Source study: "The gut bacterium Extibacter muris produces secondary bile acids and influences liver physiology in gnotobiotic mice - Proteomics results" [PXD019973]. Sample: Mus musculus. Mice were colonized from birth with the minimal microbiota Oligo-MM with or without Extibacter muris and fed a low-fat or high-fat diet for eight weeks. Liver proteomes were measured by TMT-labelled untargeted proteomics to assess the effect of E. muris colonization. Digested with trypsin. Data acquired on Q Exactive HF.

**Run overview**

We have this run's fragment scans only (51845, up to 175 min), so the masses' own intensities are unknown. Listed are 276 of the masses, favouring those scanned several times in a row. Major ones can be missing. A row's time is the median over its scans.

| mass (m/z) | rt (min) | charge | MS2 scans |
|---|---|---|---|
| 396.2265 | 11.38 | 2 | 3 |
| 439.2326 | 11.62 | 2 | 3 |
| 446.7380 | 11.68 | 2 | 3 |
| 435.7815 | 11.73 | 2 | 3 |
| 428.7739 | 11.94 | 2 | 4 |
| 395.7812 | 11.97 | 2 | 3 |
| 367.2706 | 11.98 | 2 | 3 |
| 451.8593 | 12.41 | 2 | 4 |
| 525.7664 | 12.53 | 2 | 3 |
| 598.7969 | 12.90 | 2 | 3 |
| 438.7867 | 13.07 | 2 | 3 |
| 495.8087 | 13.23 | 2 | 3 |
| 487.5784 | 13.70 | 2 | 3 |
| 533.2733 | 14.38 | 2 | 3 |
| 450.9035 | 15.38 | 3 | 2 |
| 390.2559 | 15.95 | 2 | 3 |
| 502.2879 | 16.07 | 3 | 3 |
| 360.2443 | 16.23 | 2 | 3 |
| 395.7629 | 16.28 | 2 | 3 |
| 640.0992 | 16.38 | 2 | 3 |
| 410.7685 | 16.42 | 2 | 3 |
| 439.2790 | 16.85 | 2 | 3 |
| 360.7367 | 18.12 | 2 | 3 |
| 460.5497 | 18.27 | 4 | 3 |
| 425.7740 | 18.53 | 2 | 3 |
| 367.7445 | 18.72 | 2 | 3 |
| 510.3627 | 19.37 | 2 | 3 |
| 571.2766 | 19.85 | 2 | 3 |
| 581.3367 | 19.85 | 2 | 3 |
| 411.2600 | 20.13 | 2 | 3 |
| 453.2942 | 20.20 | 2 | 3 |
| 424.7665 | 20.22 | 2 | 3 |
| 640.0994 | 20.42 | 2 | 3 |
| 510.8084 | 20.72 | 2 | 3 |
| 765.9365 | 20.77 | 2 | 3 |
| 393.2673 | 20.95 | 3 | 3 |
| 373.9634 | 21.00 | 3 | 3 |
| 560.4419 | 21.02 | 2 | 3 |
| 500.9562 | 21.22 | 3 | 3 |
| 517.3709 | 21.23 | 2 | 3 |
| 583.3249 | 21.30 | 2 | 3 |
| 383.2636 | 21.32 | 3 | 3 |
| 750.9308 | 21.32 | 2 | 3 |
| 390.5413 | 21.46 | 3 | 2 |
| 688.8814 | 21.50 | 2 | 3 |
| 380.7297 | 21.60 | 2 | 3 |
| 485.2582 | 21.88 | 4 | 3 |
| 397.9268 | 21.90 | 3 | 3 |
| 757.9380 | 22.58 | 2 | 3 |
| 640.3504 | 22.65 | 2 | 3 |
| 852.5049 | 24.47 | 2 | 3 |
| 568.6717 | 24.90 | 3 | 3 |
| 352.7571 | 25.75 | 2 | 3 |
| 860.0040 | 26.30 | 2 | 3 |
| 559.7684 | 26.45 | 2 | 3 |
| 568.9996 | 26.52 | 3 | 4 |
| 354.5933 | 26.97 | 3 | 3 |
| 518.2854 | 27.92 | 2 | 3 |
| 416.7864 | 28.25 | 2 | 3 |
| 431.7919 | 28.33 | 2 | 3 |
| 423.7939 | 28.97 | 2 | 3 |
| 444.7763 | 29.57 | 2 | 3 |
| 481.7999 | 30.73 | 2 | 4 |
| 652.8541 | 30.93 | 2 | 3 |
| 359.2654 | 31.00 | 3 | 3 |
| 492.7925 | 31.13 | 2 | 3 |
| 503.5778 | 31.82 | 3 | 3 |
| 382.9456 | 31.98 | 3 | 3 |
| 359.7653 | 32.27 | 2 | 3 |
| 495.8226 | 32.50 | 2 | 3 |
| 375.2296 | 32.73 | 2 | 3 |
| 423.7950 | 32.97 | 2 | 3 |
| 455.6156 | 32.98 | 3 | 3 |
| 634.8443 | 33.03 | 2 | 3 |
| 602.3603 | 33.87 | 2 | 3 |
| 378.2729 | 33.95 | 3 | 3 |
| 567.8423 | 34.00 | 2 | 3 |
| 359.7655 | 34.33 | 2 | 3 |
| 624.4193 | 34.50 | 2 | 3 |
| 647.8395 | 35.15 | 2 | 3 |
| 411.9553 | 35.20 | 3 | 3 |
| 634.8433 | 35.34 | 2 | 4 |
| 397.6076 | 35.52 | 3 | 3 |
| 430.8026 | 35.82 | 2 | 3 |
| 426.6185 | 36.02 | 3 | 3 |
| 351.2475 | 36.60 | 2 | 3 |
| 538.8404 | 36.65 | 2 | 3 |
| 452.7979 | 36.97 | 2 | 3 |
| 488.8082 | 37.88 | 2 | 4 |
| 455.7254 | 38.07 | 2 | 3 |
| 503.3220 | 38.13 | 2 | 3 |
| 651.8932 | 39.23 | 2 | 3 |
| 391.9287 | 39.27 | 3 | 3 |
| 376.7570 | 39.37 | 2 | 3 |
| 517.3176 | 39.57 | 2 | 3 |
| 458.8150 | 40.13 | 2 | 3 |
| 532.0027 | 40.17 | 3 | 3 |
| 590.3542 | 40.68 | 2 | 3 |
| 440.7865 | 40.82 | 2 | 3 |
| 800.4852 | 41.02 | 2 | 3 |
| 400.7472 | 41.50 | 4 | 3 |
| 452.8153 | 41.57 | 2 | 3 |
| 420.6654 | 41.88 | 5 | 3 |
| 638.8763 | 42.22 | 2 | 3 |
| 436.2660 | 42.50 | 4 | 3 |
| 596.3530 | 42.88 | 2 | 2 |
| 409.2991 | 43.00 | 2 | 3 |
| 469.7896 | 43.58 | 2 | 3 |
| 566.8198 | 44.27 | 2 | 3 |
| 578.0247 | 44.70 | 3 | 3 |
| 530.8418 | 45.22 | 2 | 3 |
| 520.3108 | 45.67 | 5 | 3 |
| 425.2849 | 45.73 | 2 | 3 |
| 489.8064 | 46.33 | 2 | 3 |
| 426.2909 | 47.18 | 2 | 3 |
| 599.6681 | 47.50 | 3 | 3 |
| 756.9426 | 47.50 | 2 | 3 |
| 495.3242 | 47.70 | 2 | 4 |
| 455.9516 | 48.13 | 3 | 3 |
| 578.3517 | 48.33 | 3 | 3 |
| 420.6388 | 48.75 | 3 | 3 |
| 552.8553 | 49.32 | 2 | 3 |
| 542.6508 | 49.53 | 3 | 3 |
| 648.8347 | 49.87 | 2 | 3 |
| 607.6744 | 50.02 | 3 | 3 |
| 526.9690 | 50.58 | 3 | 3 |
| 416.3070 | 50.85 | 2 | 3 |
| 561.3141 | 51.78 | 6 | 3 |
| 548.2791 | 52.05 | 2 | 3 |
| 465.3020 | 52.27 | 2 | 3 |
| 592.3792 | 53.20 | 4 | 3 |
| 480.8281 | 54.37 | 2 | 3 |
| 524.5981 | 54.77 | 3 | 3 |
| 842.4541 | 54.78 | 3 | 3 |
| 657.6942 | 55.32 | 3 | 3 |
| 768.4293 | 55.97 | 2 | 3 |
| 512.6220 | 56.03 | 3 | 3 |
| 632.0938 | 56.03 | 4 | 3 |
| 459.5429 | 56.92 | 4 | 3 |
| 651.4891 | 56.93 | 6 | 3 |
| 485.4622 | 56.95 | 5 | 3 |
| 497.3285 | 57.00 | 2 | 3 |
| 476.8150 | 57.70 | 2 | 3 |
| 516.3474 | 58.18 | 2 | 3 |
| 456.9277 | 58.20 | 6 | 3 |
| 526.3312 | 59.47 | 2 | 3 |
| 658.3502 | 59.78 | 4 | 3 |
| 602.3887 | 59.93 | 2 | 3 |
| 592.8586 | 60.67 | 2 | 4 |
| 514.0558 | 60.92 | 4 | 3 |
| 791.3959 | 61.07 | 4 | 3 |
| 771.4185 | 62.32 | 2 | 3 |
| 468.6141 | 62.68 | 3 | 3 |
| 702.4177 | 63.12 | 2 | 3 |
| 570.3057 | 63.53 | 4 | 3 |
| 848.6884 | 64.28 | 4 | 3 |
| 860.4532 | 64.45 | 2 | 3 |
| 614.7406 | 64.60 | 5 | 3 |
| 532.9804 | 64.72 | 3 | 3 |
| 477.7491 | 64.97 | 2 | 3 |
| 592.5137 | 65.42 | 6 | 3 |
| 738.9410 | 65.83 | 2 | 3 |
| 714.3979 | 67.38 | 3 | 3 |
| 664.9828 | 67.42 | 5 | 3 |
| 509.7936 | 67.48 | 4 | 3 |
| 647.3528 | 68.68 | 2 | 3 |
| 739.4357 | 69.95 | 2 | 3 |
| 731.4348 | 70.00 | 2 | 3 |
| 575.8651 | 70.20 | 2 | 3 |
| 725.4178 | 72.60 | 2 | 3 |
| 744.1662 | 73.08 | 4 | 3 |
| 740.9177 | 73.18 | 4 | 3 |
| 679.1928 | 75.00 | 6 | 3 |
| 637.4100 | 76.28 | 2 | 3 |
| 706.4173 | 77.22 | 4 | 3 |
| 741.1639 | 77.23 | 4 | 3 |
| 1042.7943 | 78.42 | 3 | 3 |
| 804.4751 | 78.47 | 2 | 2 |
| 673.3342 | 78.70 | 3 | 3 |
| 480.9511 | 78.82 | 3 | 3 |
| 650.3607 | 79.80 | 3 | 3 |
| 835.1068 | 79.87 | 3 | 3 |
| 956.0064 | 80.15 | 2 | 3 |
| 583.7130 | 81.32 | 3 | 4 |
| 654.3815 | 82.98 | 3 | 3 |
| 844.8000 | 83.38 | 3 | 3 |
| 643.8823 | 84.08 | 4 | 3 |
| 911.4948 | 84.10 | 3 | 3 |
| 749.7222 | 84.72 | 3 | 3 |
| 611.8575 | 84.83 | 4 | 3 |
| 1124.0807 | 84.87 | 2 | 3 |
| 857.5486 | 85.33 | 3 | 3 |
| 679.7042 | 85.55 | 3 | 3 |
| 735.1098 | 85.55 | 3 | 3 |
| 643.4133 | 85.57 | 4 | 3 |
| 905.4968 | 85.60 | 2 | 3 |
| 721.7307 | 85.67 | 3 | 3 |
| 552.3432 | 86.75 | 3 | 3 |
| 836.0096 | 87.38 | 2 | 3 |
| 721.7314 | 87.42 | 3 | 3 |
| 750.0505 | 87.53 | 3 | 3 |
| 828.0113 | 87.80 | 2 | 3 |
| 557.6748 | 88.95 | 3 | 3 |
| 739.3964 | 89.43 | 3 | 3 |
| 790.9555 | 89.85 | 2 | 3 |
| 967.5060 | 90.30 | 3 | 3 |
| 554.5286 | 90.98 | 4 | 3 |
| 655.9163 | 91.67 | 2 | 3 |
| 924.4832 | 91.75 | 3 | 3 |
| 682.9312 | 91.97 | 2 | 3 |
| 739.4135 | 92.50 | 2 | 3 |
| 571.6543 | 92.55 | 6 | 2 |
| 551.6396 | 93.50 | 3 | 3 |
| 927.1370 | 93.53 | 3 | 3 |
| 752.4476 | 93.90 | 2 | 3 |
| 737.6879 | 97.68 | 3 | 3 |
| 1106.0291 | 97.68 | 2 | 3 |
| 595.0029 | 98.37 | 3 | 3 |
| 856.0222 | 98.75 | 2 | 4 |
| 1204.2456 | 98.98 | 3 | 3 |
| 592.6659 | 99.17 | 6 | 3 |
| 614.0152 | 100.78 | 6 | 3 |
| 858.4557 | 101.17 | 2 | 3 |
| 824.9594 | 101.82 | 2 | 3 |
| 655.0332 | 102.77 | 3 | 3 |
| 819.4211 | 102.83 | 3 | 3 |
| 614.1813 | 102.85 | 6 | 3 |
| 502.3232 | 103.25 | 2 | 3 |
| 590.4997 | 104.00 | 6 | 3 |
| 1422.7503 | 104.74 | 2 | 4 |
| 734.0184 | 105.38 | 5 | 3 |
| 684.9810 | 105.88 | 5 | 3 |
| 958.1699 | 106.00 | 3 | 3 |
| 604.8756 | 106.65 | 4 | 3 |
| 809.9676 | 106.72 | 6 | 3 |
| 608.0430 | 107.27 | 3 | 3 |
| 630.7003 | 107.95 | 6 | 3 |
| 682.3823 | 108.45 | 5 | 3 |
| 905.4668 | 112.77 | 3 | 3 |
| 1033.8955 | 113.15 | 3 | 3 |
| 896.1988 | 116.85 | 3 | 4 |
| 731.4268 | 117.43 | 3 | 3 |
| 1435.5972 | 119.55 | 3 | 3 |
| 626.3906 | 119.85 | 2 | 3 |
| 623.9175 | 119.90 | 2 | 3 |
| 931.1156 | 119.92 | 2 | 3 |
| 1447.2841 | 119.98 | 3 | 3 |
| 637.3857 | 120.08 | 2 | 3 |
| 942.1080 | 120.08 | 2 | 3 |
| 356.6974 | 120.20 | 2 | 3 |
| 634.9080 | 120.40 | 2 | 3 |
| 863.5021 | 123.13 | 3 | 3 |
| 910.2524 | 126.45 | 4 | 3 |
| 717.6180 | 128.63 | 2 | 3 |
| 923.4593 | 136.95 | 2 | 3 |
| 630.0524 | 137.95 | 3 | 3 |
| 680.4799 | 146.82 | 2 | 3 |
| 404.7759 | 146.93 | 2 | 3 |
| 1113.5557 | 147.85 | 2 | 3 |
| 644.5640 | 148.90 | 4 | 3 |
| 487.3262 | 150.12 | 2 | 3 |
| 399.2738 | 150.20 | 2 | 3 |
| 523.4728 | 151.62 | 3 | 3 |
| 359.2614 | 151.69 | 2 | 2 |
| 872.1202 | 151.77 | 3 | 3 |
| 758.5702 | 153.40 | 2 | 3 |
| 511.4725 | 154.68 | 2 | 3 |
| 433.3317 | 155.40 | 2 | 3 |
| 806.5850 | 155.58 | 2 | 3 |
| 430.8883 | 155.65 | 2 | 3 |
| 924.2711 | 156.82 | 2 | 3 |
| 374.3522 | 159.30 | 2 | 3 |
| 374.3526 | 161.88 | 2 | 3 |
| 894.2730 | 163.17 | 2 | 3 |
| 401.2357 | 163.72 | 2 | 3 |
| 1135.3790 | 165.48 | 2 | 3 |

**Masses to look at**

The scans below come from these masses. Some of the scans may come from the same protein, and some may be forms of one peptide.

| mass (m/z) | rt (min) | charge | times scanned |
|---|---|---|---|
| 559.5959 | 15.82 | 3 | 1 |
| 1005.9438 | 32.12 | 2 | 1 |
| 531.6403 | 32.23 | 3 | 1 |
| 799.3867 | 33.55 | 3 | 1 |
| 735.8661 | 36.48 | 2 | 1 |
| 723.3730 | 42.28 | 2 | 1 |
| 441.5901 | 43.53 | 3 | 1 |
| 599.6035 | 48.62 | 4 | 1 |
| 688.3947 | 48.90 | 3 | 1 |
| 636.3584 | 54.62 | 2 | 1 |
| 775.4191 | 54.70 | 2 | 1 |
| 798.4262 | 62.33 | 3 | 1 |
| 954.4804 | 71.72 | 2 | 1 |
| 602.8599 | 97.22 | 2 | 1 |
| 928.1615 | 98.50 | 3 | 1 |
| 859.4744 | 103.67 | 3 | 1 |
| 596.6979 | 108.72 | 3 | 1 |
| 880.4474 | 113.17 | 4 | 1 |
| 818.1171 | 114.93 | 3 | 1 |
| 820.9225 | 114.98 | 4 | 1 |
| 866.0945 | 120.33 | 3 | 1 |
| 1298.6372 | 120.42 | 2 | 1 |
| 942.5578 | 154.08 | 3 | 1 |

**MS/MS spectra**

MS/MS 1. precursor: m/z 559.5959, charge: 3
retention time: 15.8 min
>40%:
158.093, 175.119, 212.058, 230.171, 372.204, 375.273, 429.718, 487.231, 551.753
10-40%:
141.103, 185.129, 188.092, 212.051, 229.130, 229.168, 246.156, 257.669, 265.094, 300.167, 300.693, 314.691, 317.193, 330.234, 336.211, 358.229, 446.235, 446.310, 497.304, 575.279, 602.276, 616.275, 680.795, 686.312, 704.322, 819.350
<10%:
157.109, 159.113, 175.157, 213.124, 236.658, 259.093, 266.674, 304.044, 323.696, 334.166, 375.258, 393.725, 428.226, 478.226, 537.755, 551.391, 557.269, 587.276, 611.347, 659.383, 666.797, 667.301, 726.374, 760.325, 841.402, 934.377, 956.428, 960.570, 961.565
Marked peaks:
  175.119 y_1
  246.156 y_2
  317.193 y_3
  446.235 y_4
  575.279 y_5
  704.322 y_6
  819.350 y_7
  934.377 y_8
  358.229 b_1
  257.669 b_2^2+
  314.691 b_3^2+
  372.204 b_4^2+
  429.718 b_5^2+
  487.231 b_6^2+
  551.753 b_7^2+
  616.275 b_8^2+
  680.795 b_9^2+
  157.109 y_1-H2O
  158.093 y_1-NH3
  229.130 y_2-NH3
  300.167 y_3-NH3
  428.226 y_4-H2O
  557.269 y_5-H2O
  686.312 y_6-H2O
  497.304 b_2-NH3
  611.347 b_3-NH3
  726.374 b_4-NH3
  841.402 b_5-NH3
  956.428 b_6-NH3
  478.226 b_6-H2O^2+
  330.234 a_1
  259.093 int EE
  230.171 intact tag
Top hit: (tmt)-QRNDDDEEEAAR
Probability correct: 0.99
Source protein: Caldesmon 1 (Cald1, E9QA15)

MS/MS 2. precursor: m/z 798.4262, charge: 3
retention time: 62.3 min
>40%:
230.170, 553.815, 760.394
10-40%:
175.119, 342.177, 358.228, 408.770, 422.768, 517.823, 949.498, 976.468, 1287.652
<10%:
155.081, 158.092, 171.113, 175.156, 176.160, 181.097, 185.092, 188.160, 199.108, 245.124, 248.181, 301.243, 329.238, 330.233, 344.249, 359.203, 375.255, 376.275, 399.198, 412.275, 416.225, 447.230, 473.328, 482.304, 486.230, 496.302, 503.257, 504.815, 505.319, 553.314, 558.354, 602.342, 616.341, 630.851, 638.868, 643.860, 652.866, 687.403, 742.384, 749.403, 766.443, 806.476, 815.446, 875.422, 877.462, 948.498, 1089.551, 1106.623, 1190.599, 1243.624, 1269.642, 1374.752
Marked peaks:
  175.119 y_1
  359.203 y_3
  416.225 y_4
  503.257 y_5
  616.341 y_6
  760.394 y_8
  875.422 y_9
  976.468 y_10
  1089.551 y_11
  1190.599 y_12
  1287.652 y_13
  358.228 b_1
  422.768 b_3^2+
  496.302 b_4^2+
  1106.623 b_5
  553.815 b_5^2+
  602.342 b_6^2+
  652.866 b_7^2+
  158.092 y_1-NH3
  245.124 y_2-NH3
  342.177 y_3-NH3
  399.198 y_4-NH3
  486.230 y_5-NH3
  742.384 y_8-H2O
  1269.642 y_13-H2O
  643.860 b_7-H2O^2+
  330.233 a_1
  155.081 int GP
  171.113 int PT-CO
  181.097 int PT-H2O
  185.092 int PS
  199.108 int PT
  749.403 int K(tmt)EFD
  230.170 intact tag
Top hit: (tmt)-QK(tmt)EFDPTITDGSLSGPSR
Probability correct: 0.99
Source protein: Caldesmon 1 (Cald1, E9QA15)

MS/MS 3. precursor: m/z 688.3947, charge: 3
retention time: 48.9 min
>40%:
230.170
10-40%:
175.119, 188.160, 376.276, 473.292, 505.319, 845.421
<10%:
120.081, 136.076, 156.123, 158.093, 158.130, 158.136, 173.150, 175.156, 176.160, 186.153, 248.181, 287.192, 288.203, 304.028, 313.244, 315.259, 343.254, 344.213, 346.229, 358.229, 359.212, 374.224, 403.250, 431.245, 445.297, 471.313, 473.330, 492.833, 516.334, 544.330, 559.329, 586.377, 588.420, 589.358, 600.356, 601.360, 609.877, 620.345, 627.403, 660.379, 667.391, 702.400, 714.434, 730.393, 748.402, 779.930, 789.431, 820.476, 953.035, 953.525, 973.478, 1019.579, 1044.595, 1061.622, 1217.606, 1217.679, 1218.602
Marked peaks:
  376.276 y_1
  505.319 y_2
  620.345 y_3
  609.877 y_6^2+
  667.391 y_7^2+
  287.192 b_1
  344.213 b_2
  431.245 b_3
  544.330 b_4
  730.393 b_6
  845.421 b_7
  973.478 b_8
  779.930 b_11^2+
  403.250 a_3
  516.334 a_4
  702.400 a_6
  586.377 int IK(tmt)D
  714.434 int N(deam)QIK(tmt)
  230.170 intact tag
Top hit: (tmt)-GGSLGEN(deam)QIK(tmt)DEK(tmt)
Probability correct: 0.99
Source protein: a variant or close relative of Caldesmon 1 (Cald1, E9QA15)

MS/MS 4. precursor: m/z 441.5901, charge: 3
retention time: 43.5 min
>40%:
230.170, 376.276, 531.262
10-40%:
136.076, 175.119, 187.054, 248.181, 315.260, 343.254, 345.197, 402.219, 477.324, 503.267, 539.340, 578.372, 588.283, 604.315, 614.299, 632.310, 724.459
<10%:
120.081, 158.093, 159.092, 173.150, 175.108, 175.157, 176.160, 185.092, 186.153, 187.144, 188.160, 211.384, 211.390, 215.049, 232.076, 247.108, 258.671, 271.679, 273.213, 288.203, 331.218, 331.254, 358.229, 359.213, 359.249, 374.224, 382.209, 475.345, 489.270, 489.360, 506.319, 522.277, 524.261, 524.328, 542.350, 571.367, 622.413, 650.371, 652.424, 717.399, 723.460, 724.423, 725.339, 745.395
Marked peaks:
  376.276 y_1
  477.324 y_2
  578.372 y_3
  345.197 b_1
  402.219 b_2
  531.262 b_3
  632.310 b_4
  745.395 b_5
  359.249 y_1-NH3
  614.299 b_4-H2O
  374.224 a_2
  503.267 a_3
  604.315 a_4
  717.399 a_5
  230.170 intact tag
Top hit: (tmt)-DGETLTTK(tmt)
Probability correct: 0.99
Source protein: Adrenodoxin, mitochondrial (Fdx1, P46656)

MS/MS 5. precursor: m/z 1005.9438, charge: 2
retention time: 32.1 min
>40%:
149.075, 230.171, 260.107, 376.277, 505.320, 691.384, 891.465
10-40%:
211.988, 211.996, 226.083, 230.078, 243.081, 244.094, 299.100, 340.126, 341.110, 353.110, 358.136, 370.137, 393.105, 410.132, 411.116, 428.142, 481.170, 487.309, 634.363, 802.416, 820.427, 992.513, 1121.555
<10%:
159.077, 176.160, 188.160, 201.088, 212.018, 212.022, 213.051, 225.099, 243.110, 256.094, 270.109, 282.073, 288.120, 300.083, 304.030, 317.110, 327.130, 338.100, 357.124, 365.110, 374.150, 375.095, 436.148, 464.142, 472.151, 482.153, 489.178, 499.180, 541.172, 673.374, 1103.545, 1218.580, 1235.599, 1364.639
Marked peaks:
  376.277 y_1
  505.320 y_2
  634.363 y_3
  691.384 y_4
  820.427 y_5
  891.465 y_6
  992.513 y_7
  1121.555 y_8
  1235.599 y_9
  1364.639 y_10
  260.107 b_2
  374.150 b_3
  489.178 b_4
  487.309 y_2-H2O
  673.374 y_4-H2O
  802.416 y_5-H2O
  1103.545 y_8-H2O
  1218.580 y_9-NH3
  243.081 b_2-NH3
  357.124 b_3-NH3
  472.151 b_4-NH3
  159.077 int SA
  201.088 int AE
  226.083 int EN-H2O
  230.078 int ND
  243.110 int QN
  244.094 int EN
  270.109 int SAE-H2O
  288.120 int SAE
  299.100 int NDS-H2O
  317.110 int NDS
  358.136 int QND
  230.171 intact tag
Top hit: MQNDSAENETAEGEEK(tmt)
Probability correct: 0.99
Source protein: Caldesmon 1 (Cald1, E9QA15)

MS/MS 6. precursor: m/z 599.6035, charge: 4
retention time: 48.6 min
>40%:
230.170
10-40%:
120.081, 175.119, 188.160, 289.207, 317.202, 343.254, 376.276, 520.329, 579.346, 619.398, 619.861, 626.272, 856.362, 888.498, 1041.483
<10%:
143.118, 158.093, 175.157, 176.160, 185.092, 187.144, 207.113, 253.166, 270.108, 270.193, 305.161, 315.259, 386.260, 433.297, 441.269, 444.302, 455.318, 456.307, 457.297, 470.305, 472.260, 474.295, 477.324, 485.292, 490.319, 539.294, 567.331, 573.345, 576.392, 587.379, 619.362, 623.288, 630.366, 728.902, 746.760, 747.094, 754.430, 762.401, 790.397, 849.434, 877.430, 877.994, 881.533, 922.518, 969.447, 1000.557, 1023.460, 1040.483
Marked peaks:
  376.276 y_1
  433.297 y_2
  520.329 y_3
  619.398 y_4
  888.498 y_7
  579.346 y_9^2+
  728.902 y_12^2+
  317.202 b_1
  485.292 b_3
  470.305 b_5^2+
  619.861 b_8^2+
  289.207 a_1
  386.260 a_2
  457.297 a_3
  270.108 int PGD
  754.430 int PK(tmt)PSD
  230.170 intact tag
Top hit: (tmt)-SPAPK(tmt)PSDLRPGDVSGK(tmt)
Probability correct: 0.99
Source protein: Caldesmon 1 (Cald1, E9QA15)

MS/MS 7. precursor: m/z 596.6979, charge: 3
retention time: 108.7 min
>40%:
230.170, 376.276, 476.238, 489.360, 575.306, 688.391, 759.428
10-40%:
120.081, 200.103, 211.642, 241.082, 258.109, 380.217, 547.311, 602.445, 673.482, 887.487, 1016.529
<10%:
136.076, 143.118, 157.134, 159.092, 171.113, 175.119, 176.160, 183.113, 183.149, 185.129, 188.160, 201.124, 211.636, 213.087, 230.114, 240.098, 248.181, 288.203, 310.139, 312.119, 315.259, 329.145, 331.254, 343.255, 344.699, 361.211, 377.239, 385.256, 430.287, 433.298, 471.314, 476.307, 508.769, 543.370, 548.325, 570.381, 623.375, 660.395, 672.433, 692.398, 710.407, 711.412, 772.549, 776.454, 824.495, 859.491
Marked peaks:
  376.276 y_1
  489.360 y_2
  602.445 y_3
  673.482 y_4
  772.549 y_5
  361.211 b_1
  476.238 b_2
  575.306 b_3
  688.391 b_4
  759.428 b_5
  887.487 b_6
  1016.529 b_7
  547.311 a_3
  660.395 a_4
  859.491 a_6
  143.118 int VA-CO
  157.134 int LA-CO
  171.113 int VA
  185.129 int LA
  200.103 int AQ
  230.114 int QE-CO
  240.098 int QE-H2O
  258.109 int QE
  329.145 int AQE
  230.170 intact tag
Top hit: (tmt)-MDVLAQEVALLK(tmt)
Probability correct: 0.99
Source protein: Tetranectin (Clec3b, P43025)

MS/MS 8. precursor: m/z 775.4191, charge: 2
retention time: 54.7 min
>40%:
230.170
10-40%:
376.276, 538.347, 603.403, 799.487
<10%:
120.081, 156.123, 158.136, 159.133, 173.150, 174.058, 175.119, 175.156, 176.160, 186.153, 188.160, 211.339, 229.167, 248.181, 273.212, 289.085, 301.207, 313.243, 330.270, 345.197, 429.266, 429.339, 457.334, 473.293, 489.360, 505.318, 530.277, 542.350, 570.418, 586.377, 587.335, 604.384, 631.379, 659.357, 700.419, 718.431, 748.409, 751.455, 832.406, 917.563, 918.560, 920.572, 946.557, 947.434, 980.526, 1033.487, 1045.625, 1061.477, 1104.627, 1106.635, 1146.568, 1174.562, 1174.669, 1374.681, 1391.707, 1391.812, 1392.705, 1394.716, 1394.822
Marked peaks:
  376.276 y_1
  489.360 y_2
  603.403 y_3
  718.431 y_4
  538.347 y_5^2+
  631.379 y_7^2+
  174.058 b_1
  289.085 b_2
  832.406 b_5
  947.434 b_6
  1061.477 b_7
  1174.562 b_8
  586.377 y_3-NH3
  700.419 y_4-H2O
  1033.487 a_7
  1146.568 a_8
  587.335 int K(tmt)DN
  659.357 int DADK(tmt)
  230.170 intact tag
Top hit: (ac)-MDADK(tmt)DNIK(tmt)
Probability correct: 0.99
Source protein: N-myc-interactor (Nmi, O35309)

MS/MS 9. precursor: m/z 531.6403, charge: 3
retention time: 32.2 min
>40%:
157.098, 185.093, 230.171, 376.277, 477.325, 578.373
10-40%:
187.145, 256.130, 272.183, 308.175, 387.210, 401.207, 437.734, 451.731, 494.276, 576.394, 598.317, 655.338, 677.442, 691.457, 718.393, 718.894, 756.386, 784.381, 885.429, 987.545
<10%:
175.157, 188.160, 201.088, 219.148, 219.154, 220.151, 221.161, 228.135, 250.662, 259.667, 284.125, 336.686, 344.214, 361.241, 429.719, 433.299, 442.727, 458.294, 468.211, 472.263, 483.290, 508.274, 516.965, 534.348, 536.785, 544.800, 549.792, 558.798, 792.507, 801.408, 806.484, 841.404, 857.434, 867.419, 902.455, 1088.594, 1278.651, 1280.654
Compared with scan 4, the neutral mass is about 270.15 Da heavier. Recurring here: that scan's y_1, y_2 and y_3. Moved by the same mass: scan 4's b_3 to 801.408 (b_5 here), b_4 to 902.455 (b_6 here).
Marked peaks:
  376.277 y_1
  477.325 y_2
  578.373 y_3
  691.457 y_4
  792.507 y_5
  344.214 b_1
  250.662 b_2^2+
  308.175 b_3^2+
  336.686 b_4^2+
  801.408 b_5
  401.207 b_5^2+
  902.455 b_6
  451.731 b_6^2+
  508.274 b_7^2+
  558.798 b_8^2+
  483.290 b_2-NH3
  598.317 b_3-NH3
  655.338 b_4-NH3
  784.381 b_5-NH3
  885.429 b_6-NH3
  442.727 b_6-H2O^2+
  549.792 b_8-H2O^2+
  230.171 intact tag
Top hit: (tmt)-NRDGETLTTK(tmt)
Probability correct: 0.99
Source protein: Adrenodoxin, mitochondrial (Fdx1, P46656)

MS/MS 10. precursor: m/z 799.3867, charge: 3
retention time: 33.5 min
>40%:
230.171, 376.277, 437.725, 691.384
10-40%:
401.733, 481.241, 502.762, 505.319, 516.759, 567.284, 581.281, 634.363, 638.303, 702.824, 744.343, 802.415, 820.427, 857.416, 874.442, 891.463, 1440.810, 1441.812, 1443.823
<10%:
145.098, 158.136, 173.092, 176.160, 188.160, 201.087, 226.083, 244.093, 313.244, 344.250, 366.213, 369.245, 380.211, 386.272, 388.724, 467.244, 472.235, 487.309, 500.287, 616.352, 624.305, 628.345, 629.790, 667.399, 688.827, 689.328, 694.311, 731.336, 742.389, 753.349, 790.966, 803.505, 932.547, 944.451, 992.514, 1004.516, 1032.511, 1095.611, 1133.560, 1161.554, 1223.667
Relative to scan 5, the neutral mass is about 385.27 Da heavier. Shared peaks include that scan's y_1, y_2, y_3, y_4, y_5, y_6 and y_7. Moved by the same mass: scan 5's b_4 to 874.442 (b_5 here).
Marked peaks:
  376.277 y_1
  505.319 y_2
  634.363 y_3
  691.384 y_4
  820.427 y_5
  891.463 y_6
  992.514 y_7
  386.272 b_1
  380.211 b_4^2+
  874.442 b_5
  437.725 b_5^2+
  481.241 b_6^2+
  1032.511 b_7
  516.759 b_7^2+
  1161.554 b_8
  581.281 b_8^2+
  638.303 b_9^2+
  702.824 b_10^2+
  753.349 b_11^2+
  487.309 y_2-H2O
  616.352 y_3-H2O
  802.415 y_5-H2O
  500.287 b_2-NH3
  628.345 b_3-NH3
  742.389 b_4-NH3
  857.416 b_5-NH3
  944.451 b_6-NH3
  472.235 b_6-H2O^2+
  629.790 b_9-NH3^2+
  694.311 b_10-NH3^2+
  744.343 b_11-H2O^2+
  1004.516 a_7
  1133.560 a_8
  145.098 int TA-CO
  173.092 int TA
  201.087 int AE
  226.083 int EN-H2O
  244.093 int EN
  230.171 intact tag
Top hit: (tmt)-RMQNDSAENETAEGEEK(tmt)
Probability correct: 0.99
Source protein: Caldesmon 1 (Cald1, E9QA15)

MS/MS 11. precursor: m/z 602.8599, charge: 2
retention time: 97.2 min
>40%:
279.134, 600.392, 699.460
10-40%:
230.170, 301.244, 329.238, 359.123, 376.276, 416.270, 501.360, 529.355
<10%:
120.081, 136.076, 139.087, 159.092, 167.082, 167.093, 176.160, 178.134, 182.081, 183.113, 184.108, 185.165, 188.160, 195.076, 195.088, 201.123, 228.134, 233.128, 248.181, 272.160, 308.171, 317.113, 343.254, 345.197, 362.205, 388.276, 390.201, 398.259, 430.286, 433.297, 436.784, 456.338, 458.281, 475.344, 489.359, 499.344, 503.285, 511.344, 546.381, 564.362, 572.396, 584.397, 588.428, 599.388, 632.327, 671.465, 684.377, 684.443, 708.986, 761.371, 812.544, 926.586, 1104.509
Marked peaks:
  182.081 y_1
  279.134 y_2
  329.238 b_1
  416.270 b_2
  529.355 b_3
  600.392 b_4
  699.460 b_5
  812.544 b_6
  926.586 b_7
  398.259 b_2-H2O
  511.344 b_3-H2O
  301.244 a_1
  388.276 a_2
  501.360 a_3
  572.396 a_4
  671.465 a_5
  183.113 int SL-H2O
  201.123 int SL
  228.134 int LN
  272.160 int SLA
  136.076 Imm-Y
  230.170 intact tag
Top hit: (tmt)-VSLAVLNPY
Probability correct: 0.99
Source protein: ATP synthase peripheral stalk subunit OSCP, mitochondrial (Atp5po, Q9DB20)

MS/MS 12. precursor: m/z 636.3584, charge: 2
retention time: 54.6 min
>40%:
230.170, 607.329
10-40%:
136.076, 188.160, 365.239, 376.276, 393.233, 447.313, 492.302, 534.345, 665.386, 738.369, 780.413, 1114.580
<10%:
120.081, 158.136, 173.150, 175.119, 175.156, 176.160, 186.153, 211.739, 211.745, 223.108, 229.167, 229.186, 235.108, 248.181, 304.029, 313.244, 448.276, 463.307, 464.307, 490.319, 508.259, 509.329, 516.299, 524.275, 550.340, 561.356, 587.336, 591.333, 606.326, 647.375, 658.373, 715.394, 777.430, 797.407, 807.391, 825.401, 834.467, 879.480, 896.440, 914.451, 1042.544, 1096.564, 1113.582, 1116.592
Marked peaks:
  376.276 y_1
  447.313 y_2
  534.345 y_3
  665.386 y_4
  780.413 y_5
  879.480 y_6
  393.233 b_1
  492.302 b_2
  607.329 b_3
  738.369 b_4
  825.401 b_5
  896.440 b_6
  647.375 y_4-H2O
  807.391 b_5-H2O
  365.239 a_1
  464.307 a_2
  797.407 a_5
  136.076 Imm-Y
  230.170 intact tag
Top hit: (tmt)-YVDMSAK(tmt)
Probability correct: 0.99
Source protein: ATP synthase peripheral stalk subunit OSCP, mitochondrial (Atp5po, Q9DB20)

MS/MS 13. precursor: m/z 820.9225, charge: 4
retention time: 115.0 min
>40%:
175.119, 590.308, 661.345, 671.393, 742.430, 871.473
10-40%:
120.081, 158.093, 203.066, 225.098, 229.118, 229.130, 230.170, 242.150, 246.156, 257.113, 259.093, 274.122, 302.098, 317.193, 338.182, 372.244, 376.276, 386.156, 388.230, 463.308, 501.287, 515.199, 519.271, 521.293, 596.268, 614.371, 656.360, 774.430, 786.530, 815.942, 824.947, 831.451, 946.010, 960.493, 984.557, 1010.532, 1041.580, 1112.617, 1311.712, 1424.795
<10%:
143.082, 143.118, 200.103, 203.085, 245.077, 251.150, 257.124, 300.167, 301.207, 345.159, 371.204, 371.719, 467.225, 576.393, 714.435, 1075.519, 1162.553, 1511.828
Marked peaks:
  175.119 y_1
  246.156 y_2
  317.193 y_3
  388.230 y_4
  519.271 y_5
  590.308 y_6
  661.345 y_7
  774.430 y_8
  831.451 y_9
  960.493 y_10
  1075.519 y_11
  1162.553 y_12
  301.207 b_1
  372.244 b_2
  501.287 b_3
  614.371 b_4
  671.393 b_5
  742.430 b_6
  871.473 b_7
  984.557 b_8
  1041.580 b_9
  1112.617 b_10
  1311.712 b_12
  1424.795 b_13
  1511.828 b_14
  824.947 b_15^2+
  946.010 b_17^2+
  1010.532 b_18^2+
  158.093 y_1-NH3
  229.130 y_2-NH3
  300.167 y_3-NH3
  371.204 y_4-NH3
  815.942 b_15-H2O^2+
  714.435 a_6
  143.082 int AA
  200.103 int AQ
  203.066 int SD
  203.085 int AM
  225.098 int SH
  229.118 int EV
  242.150 int LGA
  245.077 int DE
  251.150 int HL
  257.124 int GAQ
  259.093 int EE
  274.122 int AAM
  302.098 int DEG
  338.182 int ISH
  345.159 int AAMA
  467.225 int SHLE
  230.170 intact tag
Top hit: (tmt)-AAELGAELGAQAISHLEEVSDEGIAAMAAAR
Probability correct: 0.99
Source protein: Probable imidazolonepropionase (Amdhd1, Q9DBA8)

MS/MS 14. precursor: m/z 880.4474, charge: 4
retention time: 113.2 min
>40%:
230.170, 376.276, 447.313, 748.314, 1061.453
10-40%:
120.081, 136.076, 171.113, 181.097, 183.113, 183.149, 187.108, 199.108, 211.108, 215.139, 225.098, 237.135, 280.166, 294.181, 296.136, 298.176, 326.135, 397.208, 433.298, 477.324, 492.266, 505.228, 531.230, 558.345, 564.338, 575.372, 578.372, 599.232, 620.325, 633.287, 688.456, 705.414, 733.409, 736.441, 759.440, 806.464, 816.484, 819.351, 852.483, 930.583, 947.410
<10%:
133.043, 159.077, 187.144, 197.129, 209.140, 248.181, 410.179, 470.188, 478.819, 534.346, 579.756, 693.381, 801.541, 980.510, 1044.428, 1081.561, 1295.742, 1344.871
Marked peaks:
  376.276 y_1
  447.313 y_2
  575.372 y_3
  688.456 y_4
  801.541 y_5
  930.583 y_6
  505.228 b_2
  633.287 b_3
  748.314 b_4
  819.351 b_5
  947.410 b_6
  1061.453 b_7
  558.345 y_3-NH3
  1044.428 b_7-NH3
  280.166 int PLS-H2O
  298.176 int PLS
  133.043 Imm-C(cam)
  230.170 intact tag
Top hit: (tmt)-C(cam)DQDAQNPLSAGLQGAC(cam)LMETVELLQAK(tmt)
Probability correct: 0.90
Source protein: Dynactin subunit 2 (Dctn2, Q99KJ8)

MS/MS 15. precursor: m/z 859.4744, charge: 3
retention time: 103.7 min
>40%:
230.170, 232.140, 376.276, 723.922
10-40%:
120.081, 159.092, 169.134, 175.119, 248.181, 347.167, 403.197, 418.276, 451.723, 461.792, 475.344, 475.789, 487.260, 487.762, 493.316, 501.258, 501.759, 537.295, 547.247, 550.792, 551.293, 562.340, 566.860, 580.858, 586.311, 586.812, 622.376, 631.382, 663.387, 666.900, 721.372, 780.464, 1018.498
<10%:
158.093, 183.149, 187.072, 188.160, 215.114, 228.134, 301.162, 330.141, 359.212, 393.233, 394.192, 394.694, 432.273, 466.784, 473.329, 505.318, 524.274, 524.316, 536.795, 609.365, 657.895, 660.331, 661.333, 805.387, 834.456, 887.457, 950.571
Marked peaks:
  175.119 y_1
  232.140 y_2
  359.212 b_1
  432.273 b_3^2+
  950.571 b_4
  475.789 b_4^2+
  524.316 b_5^2+
  580.858 b_6^2+
  631.382 b_7^2+
  666.900 b_8^2+
  723.922 b_9^2+
  780.464 b_10^2+
  158.093 y_1-NH3
  215.114 y_2-NH3
  466.784 b_4-H2O^2+
  622.376 b_7-H2O^2+
  657.895 b_8-H2O^2+
  120.081 Imm-F
  230.170 intact tag
Top hit: (tmt)-EK(tmt)FSPLTANLMNLLAENGR
Probability correct: 0.90
Source protein: ATP synthase peripheral stalk subunit OSCP, mitochondrial (Atp5po, Q9DB20)

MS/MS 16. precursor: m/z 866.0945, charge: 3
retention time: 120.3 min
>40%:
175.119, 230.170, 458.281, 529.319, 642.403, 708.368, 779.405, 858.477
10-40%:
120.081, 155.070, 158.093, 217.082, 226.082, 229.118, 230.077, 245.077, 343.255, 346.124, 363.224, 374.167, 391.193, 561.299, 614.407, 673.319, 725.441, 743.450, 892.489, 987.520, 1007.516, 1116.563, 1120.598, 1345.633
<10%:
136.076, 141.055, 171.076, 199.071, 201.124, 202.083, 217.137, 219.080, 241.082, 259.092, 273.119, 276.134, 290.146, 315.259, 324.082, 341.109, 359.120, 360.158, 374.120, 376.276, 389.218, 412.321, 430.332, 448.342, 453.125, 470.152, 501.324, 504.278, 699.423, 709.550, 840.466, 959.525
Marked peaks:
  175.119 y_1
  290.146 y_2
  391.193 y_3
  504.278 y_4
  561.299 y_5
  708.368 y_6
  779.405 y_7
  892.489 y_8
  1007.516 y_9
  1120.598 y_10
  343.255 b_1
  458.281 b_2
  529.319 b_3
  642.403 b_4
  743.450 b_5
  858.477 b_6
  987.520 b_7
  1116.563 b_8
  1345.633 b_10
  158.093 y_1-NH3
  273.119 y_2-NH3
  374.167 y_3-NH3
  725.441 b_5-H2O
  840.466 b_6-H2O
  315.259 a_1
  501.324 a_3
  614.407 a_4
  959.525 a_7
  199.071 int TD-H2O
  201.124 int LD-CO
  202.083 int ND-CO
  217.082 int TD
  229.118 int LD
  230.077 int ND
  241.082 int EE-H2O
  245.077 int DE
  259.092 int EE
  276.134 int AFG
  341.109 int END-H2O
  346.124 int TDE
  359.120 int END
  360.158 int DML
  374.120 int DEE
  389.218 int LAFG
  120.081 Imm-F
  230.170 intact tag
Top hit: (tmt)-LDAITDEENDMLDLAFGLTDR
Probability correct: 0.99
Source protein: Adrenodoxin, mitochondrial (Fdx1, P46656)

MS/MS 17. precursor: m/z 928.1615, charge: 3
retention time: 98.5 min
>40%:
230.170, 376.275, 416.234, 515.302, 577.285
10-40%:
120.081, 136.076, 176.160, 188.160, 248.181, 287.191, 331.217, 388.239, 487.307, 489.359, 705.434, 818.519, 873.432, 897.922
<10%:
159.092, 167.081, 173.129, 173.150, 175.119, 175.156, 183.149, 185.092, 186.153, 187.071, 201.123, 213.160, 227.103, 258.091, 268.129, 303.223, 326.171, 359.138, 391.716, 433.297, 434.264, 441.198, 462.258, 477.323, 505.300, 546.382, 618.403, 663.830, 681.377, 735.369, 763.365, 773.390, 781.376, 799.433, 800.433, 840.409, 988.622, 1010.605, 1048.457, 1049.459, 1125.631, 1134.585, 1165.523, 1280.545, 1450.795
Marked peaks:
  376.275 y_1
  489.359 y_2
  618.403 y_3
  705.434 y_4
  818.519 y_5
  988.622 y_7
  1125.631 y_8
  1450.795 y_11
  1134.585 y_19^2+
  287.191 b_1
  416.234 b_2
  515.302 b_3
  873.432 b_6
  388.239 a_2
  487.307 a_3
  167.081 int SP-H2O
  173.129 int TV-CO
  185.092 int SP
  201.123 int TV
  213.160 int VL
  258.091 int PC(cam)
  326.171 int EVP
  359.138 int PC(cam)T
  230.170 intact tag
Top hit: (tmt)-GEVPC(cam)TVTTASPLDDAVLSELK(tmt) with a sodium ion in place of a proton (+21.982 Da) (unlocalised)
Probability correct: 0.90
Source protein: ATP synthase peripheral stalk subunit OSCP, mitochondrial (Atp5po, Q9DB20)

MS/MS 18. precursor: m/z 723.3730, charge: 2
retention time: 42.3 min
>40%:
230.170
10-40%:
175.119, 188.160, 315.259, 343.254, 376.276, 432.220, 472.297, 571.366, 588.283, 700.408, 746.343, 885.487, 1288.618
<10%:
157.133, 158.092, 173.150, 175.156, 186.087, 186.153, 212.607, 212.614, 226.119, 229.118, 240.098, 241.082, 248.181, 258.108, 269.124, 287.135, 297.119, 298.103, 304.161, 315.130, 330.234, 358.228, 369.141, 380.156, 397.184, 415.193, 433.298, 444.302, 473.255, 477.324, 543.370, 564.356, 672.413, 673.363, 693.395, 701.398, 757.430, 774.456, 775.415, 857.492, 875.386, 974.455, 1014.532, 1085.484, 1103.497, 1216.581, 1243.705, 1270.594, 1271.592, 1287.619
Marked peaks:
  175.119 y_1
  304.161 y_2
  432.220 y_3
  746.343 y_6
  875.386 y_7
  974.455 y_8
  1103.497 y_9
  343.254 b_1
  472.297 b_2
  571.366 b_3
  700.408 b_4
  757.430 b_5
  885.487 b_6
  1014.532 b_7
  158.092 y_1-NH3
  287.135 y_2-NH3
  415.193 y_3-NH3
  1085.484 y_9-H2O
  315.259 a_1
  444.302 a_2
  543.370 a_3
  672.413 a_4
  857.492 a_6
  186.087 int GQ
  229.118 int EV
  240.098 int QE-H2O
  258.108 int QE
  297.119 int EGQ-H2O
  315.130 int EGQ
  230.170 intact tag
Top hit: (tmt)-LEVEGQEQER
Probability correct: 0.99
Source protein: Caldesmon 1 (Cald1, E9QA15)

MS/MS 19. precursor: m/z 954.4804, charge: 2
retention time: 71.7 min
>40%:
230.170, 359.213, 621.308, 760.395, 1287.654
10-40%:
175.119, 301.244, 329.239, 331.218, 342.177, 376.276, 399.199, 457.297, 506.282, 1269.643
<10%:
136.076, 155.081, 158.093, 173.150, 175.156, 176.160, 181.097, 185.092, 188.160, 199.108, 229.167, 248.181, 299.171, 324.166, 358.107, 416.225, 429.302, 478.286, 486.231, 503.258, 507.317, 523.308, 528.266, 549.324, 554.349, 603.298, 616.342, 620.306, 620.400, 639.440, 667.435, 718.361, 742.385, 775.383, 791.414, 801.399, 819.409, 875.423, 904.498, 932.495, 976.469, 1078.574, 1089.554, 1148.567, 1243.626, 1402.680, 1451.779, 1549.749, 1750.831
Relative to scan 2, the neutral mass is about 485.31 Da lighter. Shared peaks include scan 2's y_4, y_5, y_6, y_8, y_9, y_10, y_11 and y_13. Moved by the same mass: that scan's b_5 to 621.308 (b_3 here).
Marked peaks:
  175.119 y_1
  416.225 y_4
  503.258 y_5
  616.342 y_6
  760.395 y_8
  875.423 y_9
  976.469 y_10
  1089.554 y_11
  1287.654 y_13
  1402.680 y_14
  775.383 y_15^2+
  359.213 b_1
  506.282 b_2
  621.308 b_3
  718.361 b_4
  819.409 b_5
  932.495 b_6
  1148.567 b_8
  1549.749 b_13
  158.093 y_1-NH3
  342.177 y_3-NH3
  399.199 y_4-NH3
  486.231 y_5-NH3
  742.385 y_8-H2O
  1269.643 y_13-H2O
  603.298 b_3-H2O
  801.399 b_5-H2O
  331.218 a_1
  478.286 a_2
  791.414 a_5
  904.498 a_6
  155.081 int GP
  181.097 int PT-H2O
  185.092 int PS
  199.108 int PT
  528.266 int PTITD
  230.170 intact tag
Top hit: (tmt)-EFDPTITDGSLSGPSR
Probability correct: 0.99
Source protein: Caldesmon 1 (Cald1, E9QA15)
Probably co-isolated: (tmt)-VQPIYGGTNEIMK(tmt) (2+), giving y_1 376.276, b_2 457.297, y_2 507.317, b_3 554.349, y_3 620.400, b_4 667.435, y_8 1078.574, y_11 1451.779

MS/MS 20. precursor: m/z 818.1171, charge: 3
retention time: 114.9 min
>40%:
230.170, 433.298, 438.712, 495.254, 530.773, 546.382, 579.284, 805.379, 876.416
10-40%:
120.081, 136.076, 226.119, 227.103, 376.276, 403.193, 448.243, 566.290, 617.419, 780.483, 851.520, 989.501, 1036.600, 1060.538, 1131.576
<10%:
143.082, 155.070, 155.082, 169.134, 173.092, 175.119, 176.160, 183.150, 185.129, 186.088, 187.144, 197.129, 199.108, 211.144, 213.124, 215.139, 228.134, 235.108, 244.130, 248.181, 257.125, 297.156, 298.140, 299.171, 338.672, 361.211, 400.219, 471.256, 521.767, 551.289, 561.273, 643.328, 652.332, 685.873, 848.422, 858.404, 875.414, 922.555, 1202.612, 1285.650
Marked peaks:
  376.276 y_1
  433.298 y_2
  546.382 y_3
  617.419 y_4
  780.483 y_5
  851.520 y_6
  922.555 y_7
  1036.600 y_8
  361.211 b_1
  448.243 b_2
  579.284 b_3
  805.379 b_5
  876.416 b_6
  989.501 b_7
  1060.538 b_8
  1131.576 b_9
  1202.612 b_10
  561.273 b_3-H2O
  858.404 b_6-H2O
  1285.650 b_11-H2O
  551.289 a_3
  848.422 a_6
  143.082 int AA
  155.082 int AT-H2O
  173.092 int AT
  185.129 int AL
  186.088 int NA
  187.144 int TI-CO
  197.129 int TI-H2O
  199.108 int PE-CO
  215.139 int TI
  226.119 int AAT-H2O
  227.103 int PE
  228.134 int IN
  235.108 int AY
  244.130 int AAT
  257.125 int NAA
  298.140 int PEA
  299.171 int INA
  400.219 int ATIN
  136.076 Imm-Y
  230.170 intact tag
Top hit: (tmt)-MSMPEALAAATINAAYALGK(tmt)
Probability correct: 0.99
Source protein: Probable imidazolonepropionase (Amdhd1, Q9DBA8)

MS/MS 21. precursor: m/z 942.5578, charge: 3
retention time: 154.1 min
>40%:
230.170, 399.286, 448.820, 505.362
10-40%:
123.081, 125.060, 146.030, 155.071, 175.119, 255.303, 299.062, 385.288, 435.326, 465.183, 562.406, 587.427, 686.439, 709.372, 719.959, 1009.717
Marked peaks: none made
Top hit: no confident match

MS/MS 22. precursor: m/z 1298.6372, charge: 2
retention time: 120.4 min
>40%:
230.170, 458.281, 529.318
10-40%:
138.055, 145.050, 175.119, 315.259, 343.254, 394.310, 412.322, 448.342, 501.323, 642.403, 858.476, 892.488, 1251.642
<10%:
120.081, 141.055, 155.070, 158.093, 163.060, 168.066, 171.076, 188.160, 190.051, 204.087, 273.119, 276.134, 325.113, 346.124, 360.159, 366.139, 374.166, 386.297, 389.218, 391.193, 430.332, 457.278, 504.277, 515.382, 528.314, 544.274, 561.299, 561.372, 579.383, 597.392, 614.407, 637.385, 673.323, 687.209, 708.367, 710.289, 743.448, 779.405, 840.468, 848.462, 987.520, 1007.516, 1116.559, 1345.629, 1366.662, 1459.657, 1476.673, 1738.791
The same neutral mass as scan 16, at another charge and at about the same time. The peaks in common include that scan's y_1, y_3, y_4, y_5, y_6, y_7, y_8 and y_9.
Marked peaks:
  175.119 y_1
  391.193 y_3
  504.277 y_4
  561.299 y_5
  708.367 y_6
  779.405 y_7
  892.488 y_8
  1007.516 y_9
  1251.642 y_11
  1366.662 y_12
  1738.791 y_15
  343.254 b_1
  458.281 b_2
  529.318 b_3
  642.403 b_4
  743.448 b_5
  858.476 b_6
  987.520 b_7
  1116.559 b_8
  1345.629 b_10
  1476.673 b_11
  158.093 y_1-NH3
  273.119 y_2-NH3
  374.166 y_3-NH3
  544.274 y_5-NH3
  840.468 b_6-H2O
  1459.657 b_11-NH3
  315.259 a_1
  501.323 a_3
  614.407 a_4
  276.134 int AFG
  346.124 int TDE
  360.159 int DML
  389.218 int LAFG
  120.081 Imm-F
  230.170 intact tag
Top hit: (tmt)-LDAITDEENDMLDLAFGLTDR
Probability correct: 0.99
Source protein: Adrenodoxin, mitochondrial (Fdx1, P46656)

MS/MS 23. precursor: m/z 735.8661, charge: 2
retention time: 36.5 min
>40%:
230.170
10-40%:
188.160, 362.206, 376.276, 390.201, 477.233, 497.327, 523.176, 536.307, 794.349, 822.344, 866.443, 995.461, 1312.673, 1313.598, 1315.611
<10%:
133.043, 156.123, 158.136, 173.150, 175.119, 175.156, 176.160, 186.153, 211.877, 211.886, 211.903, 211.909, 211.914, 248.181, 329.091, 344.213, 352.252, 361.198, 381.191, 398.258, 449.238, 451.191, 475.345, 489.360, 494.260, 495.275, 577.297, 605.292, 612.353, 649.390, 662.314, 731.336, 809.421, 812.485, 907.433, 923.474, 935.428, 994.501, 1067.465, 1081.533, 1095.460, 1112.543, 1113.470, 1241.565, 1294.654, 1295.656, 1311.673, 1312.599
Marked peaks:
  376.276 y_1
  536.307 y_2
  649.390 y_3
  809.421 y_4
  866.443 y_5
  994.501 y_6
  1081.533 y_7
  390.201 b_1
  477.233 b_2
  605.292 b_3
  662.314 b_4
  822.344 b_5
  935.428 b_6
  1095.460 b_7
  362.206 a_1
  449.238 a_2
  577.297 a_3
  794.349 a_5
  907.433 a_6
  1067.465 a_7
  133.043 Imm-C(cam)
  230.170 intact tag
Top hit: (tmt)-C(cam)SQGC(cam)IC(cam)K(tmt)
Probability correct: 0.99
Source protein: Metallothionein-2 (Mt2, P02798)

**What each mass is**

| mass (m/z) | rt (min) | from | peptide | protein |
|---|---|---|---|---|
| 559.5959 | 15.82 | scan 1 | (tmt)-QRNDDDEEEAAR | Cald1 |
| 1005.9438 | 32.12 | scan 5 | MQNDSAENETAEGEEK(tmt) | Cald1 |
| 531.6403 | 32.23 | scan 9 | (tmt)-NRDGETLTTK(tmt) | Fdx1 |
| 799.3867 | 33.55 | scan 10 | (tmt)-RMQNDSAENETAEGEEK(tmt) | Cald1 |
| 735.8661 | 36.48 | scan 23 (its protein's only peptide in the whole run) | (tmt)-C(cam)SQGC(cam)IC(cam)K(tmt) | Mt2 (rests on one peptide) |
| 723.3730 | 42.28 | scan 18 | (tmt)-LEVEGQEQER | Cald1 |
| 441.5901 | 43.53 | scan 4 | (tmt)-DGETLTTK(tmt) | Fdx1 |
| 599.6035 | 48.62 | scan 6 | (tmt)-SPAPK(tmt)PSDLRPGDVSGK(tmt) | Cald1 |
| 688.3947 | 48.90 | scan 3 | (tmt)-GGSLGEN(deam)QIK(tmt)DEK(tmt) | a variant or close relative of Cald1 |
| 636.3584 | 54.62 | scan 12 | (tmt)-YVDMSAK(tmt) | Atp5po |
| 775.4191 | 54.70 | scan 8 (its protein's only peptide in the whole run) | (ac)-MDADK(tmt)DNIK(tmt) | Nmi (rests on one peptide) |
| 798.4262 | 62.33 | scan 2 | (tmt)-QK(tmt)EFDPTITDGSLSGPSR | Cald1 |
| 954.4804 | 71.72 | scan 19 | (tmt)-EFDPTITDGSLSGPSR | Cald1 |
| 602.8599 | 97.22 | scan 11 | (tmt)-VSLAVLNPY | Atp5po |
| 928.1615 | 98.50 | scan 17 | (tmt)-GEVPC(cam)TVTTASPLDDAVLSELK(tmt) + a sodium ion in place of a proton (+21.982 Da) (site open) | Atp5po |
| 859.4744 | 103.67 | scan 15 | (tmt)-EK(tmt)FSPLTANLMNLLAENGR | Atp5po |
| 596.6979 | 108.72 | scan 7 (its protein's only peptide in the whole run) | (tmt)-MDVLAQEVALLK(tmt) | Clec3b (rests on one peptide) |
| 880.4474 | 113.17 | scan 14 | (tmt)-C(cam)DQDAQNPLSAGLQGAC(cam)LMETVELLQAK(tmt) | Dctn2 |
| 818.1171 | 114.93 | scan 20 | (tmt)-MSMPEALAAATINAAYALGK(tmt) | Amdhd1 |
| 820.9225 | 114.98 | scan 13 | (tmt)-AAELGAELGAQAISHLEEVSDEGIAAMAAAR | Amdhd1 |
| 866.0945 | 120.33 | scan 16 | (tmt)-LDAITDEENDMLDLAFGLTDR | Fdx1 |
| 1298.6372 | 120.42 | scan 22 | (tmt)-LDAITDEENDMLDLAFGLTDR | Fdx1 |
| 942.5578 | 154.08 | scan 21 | not assigned | - |

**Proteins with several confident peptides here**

- Scans 1, 2, 3, 5, 6, 10, 18 and 19: 8 peptides of Caldesmon 1 (Cald1, E9QA15) or of its close relatives.
- Scans 4, 9, 16 and 22: 3 peptides of Adrenodoxin, mitochondrial (Fdx1, P46656). These scans cover residues 77-86 and 131-151 of its 188 residues.
- Scans 11, 12, 15 and 17: 4 peptides of ATP synthase peripheral stalk subunit OSCP, mitochondrial (Atp5po, Q9DB20). These scans cover residues 74-82, 99-117, 137-158 and 193-199 of its 213 residues.
- Scans 13 and 20: 2 peptides of Probable imidazolonepropionase (Amdhd1, Q9DBA8). These scans cover residues 269-299 and 357-376 of its 426 residues.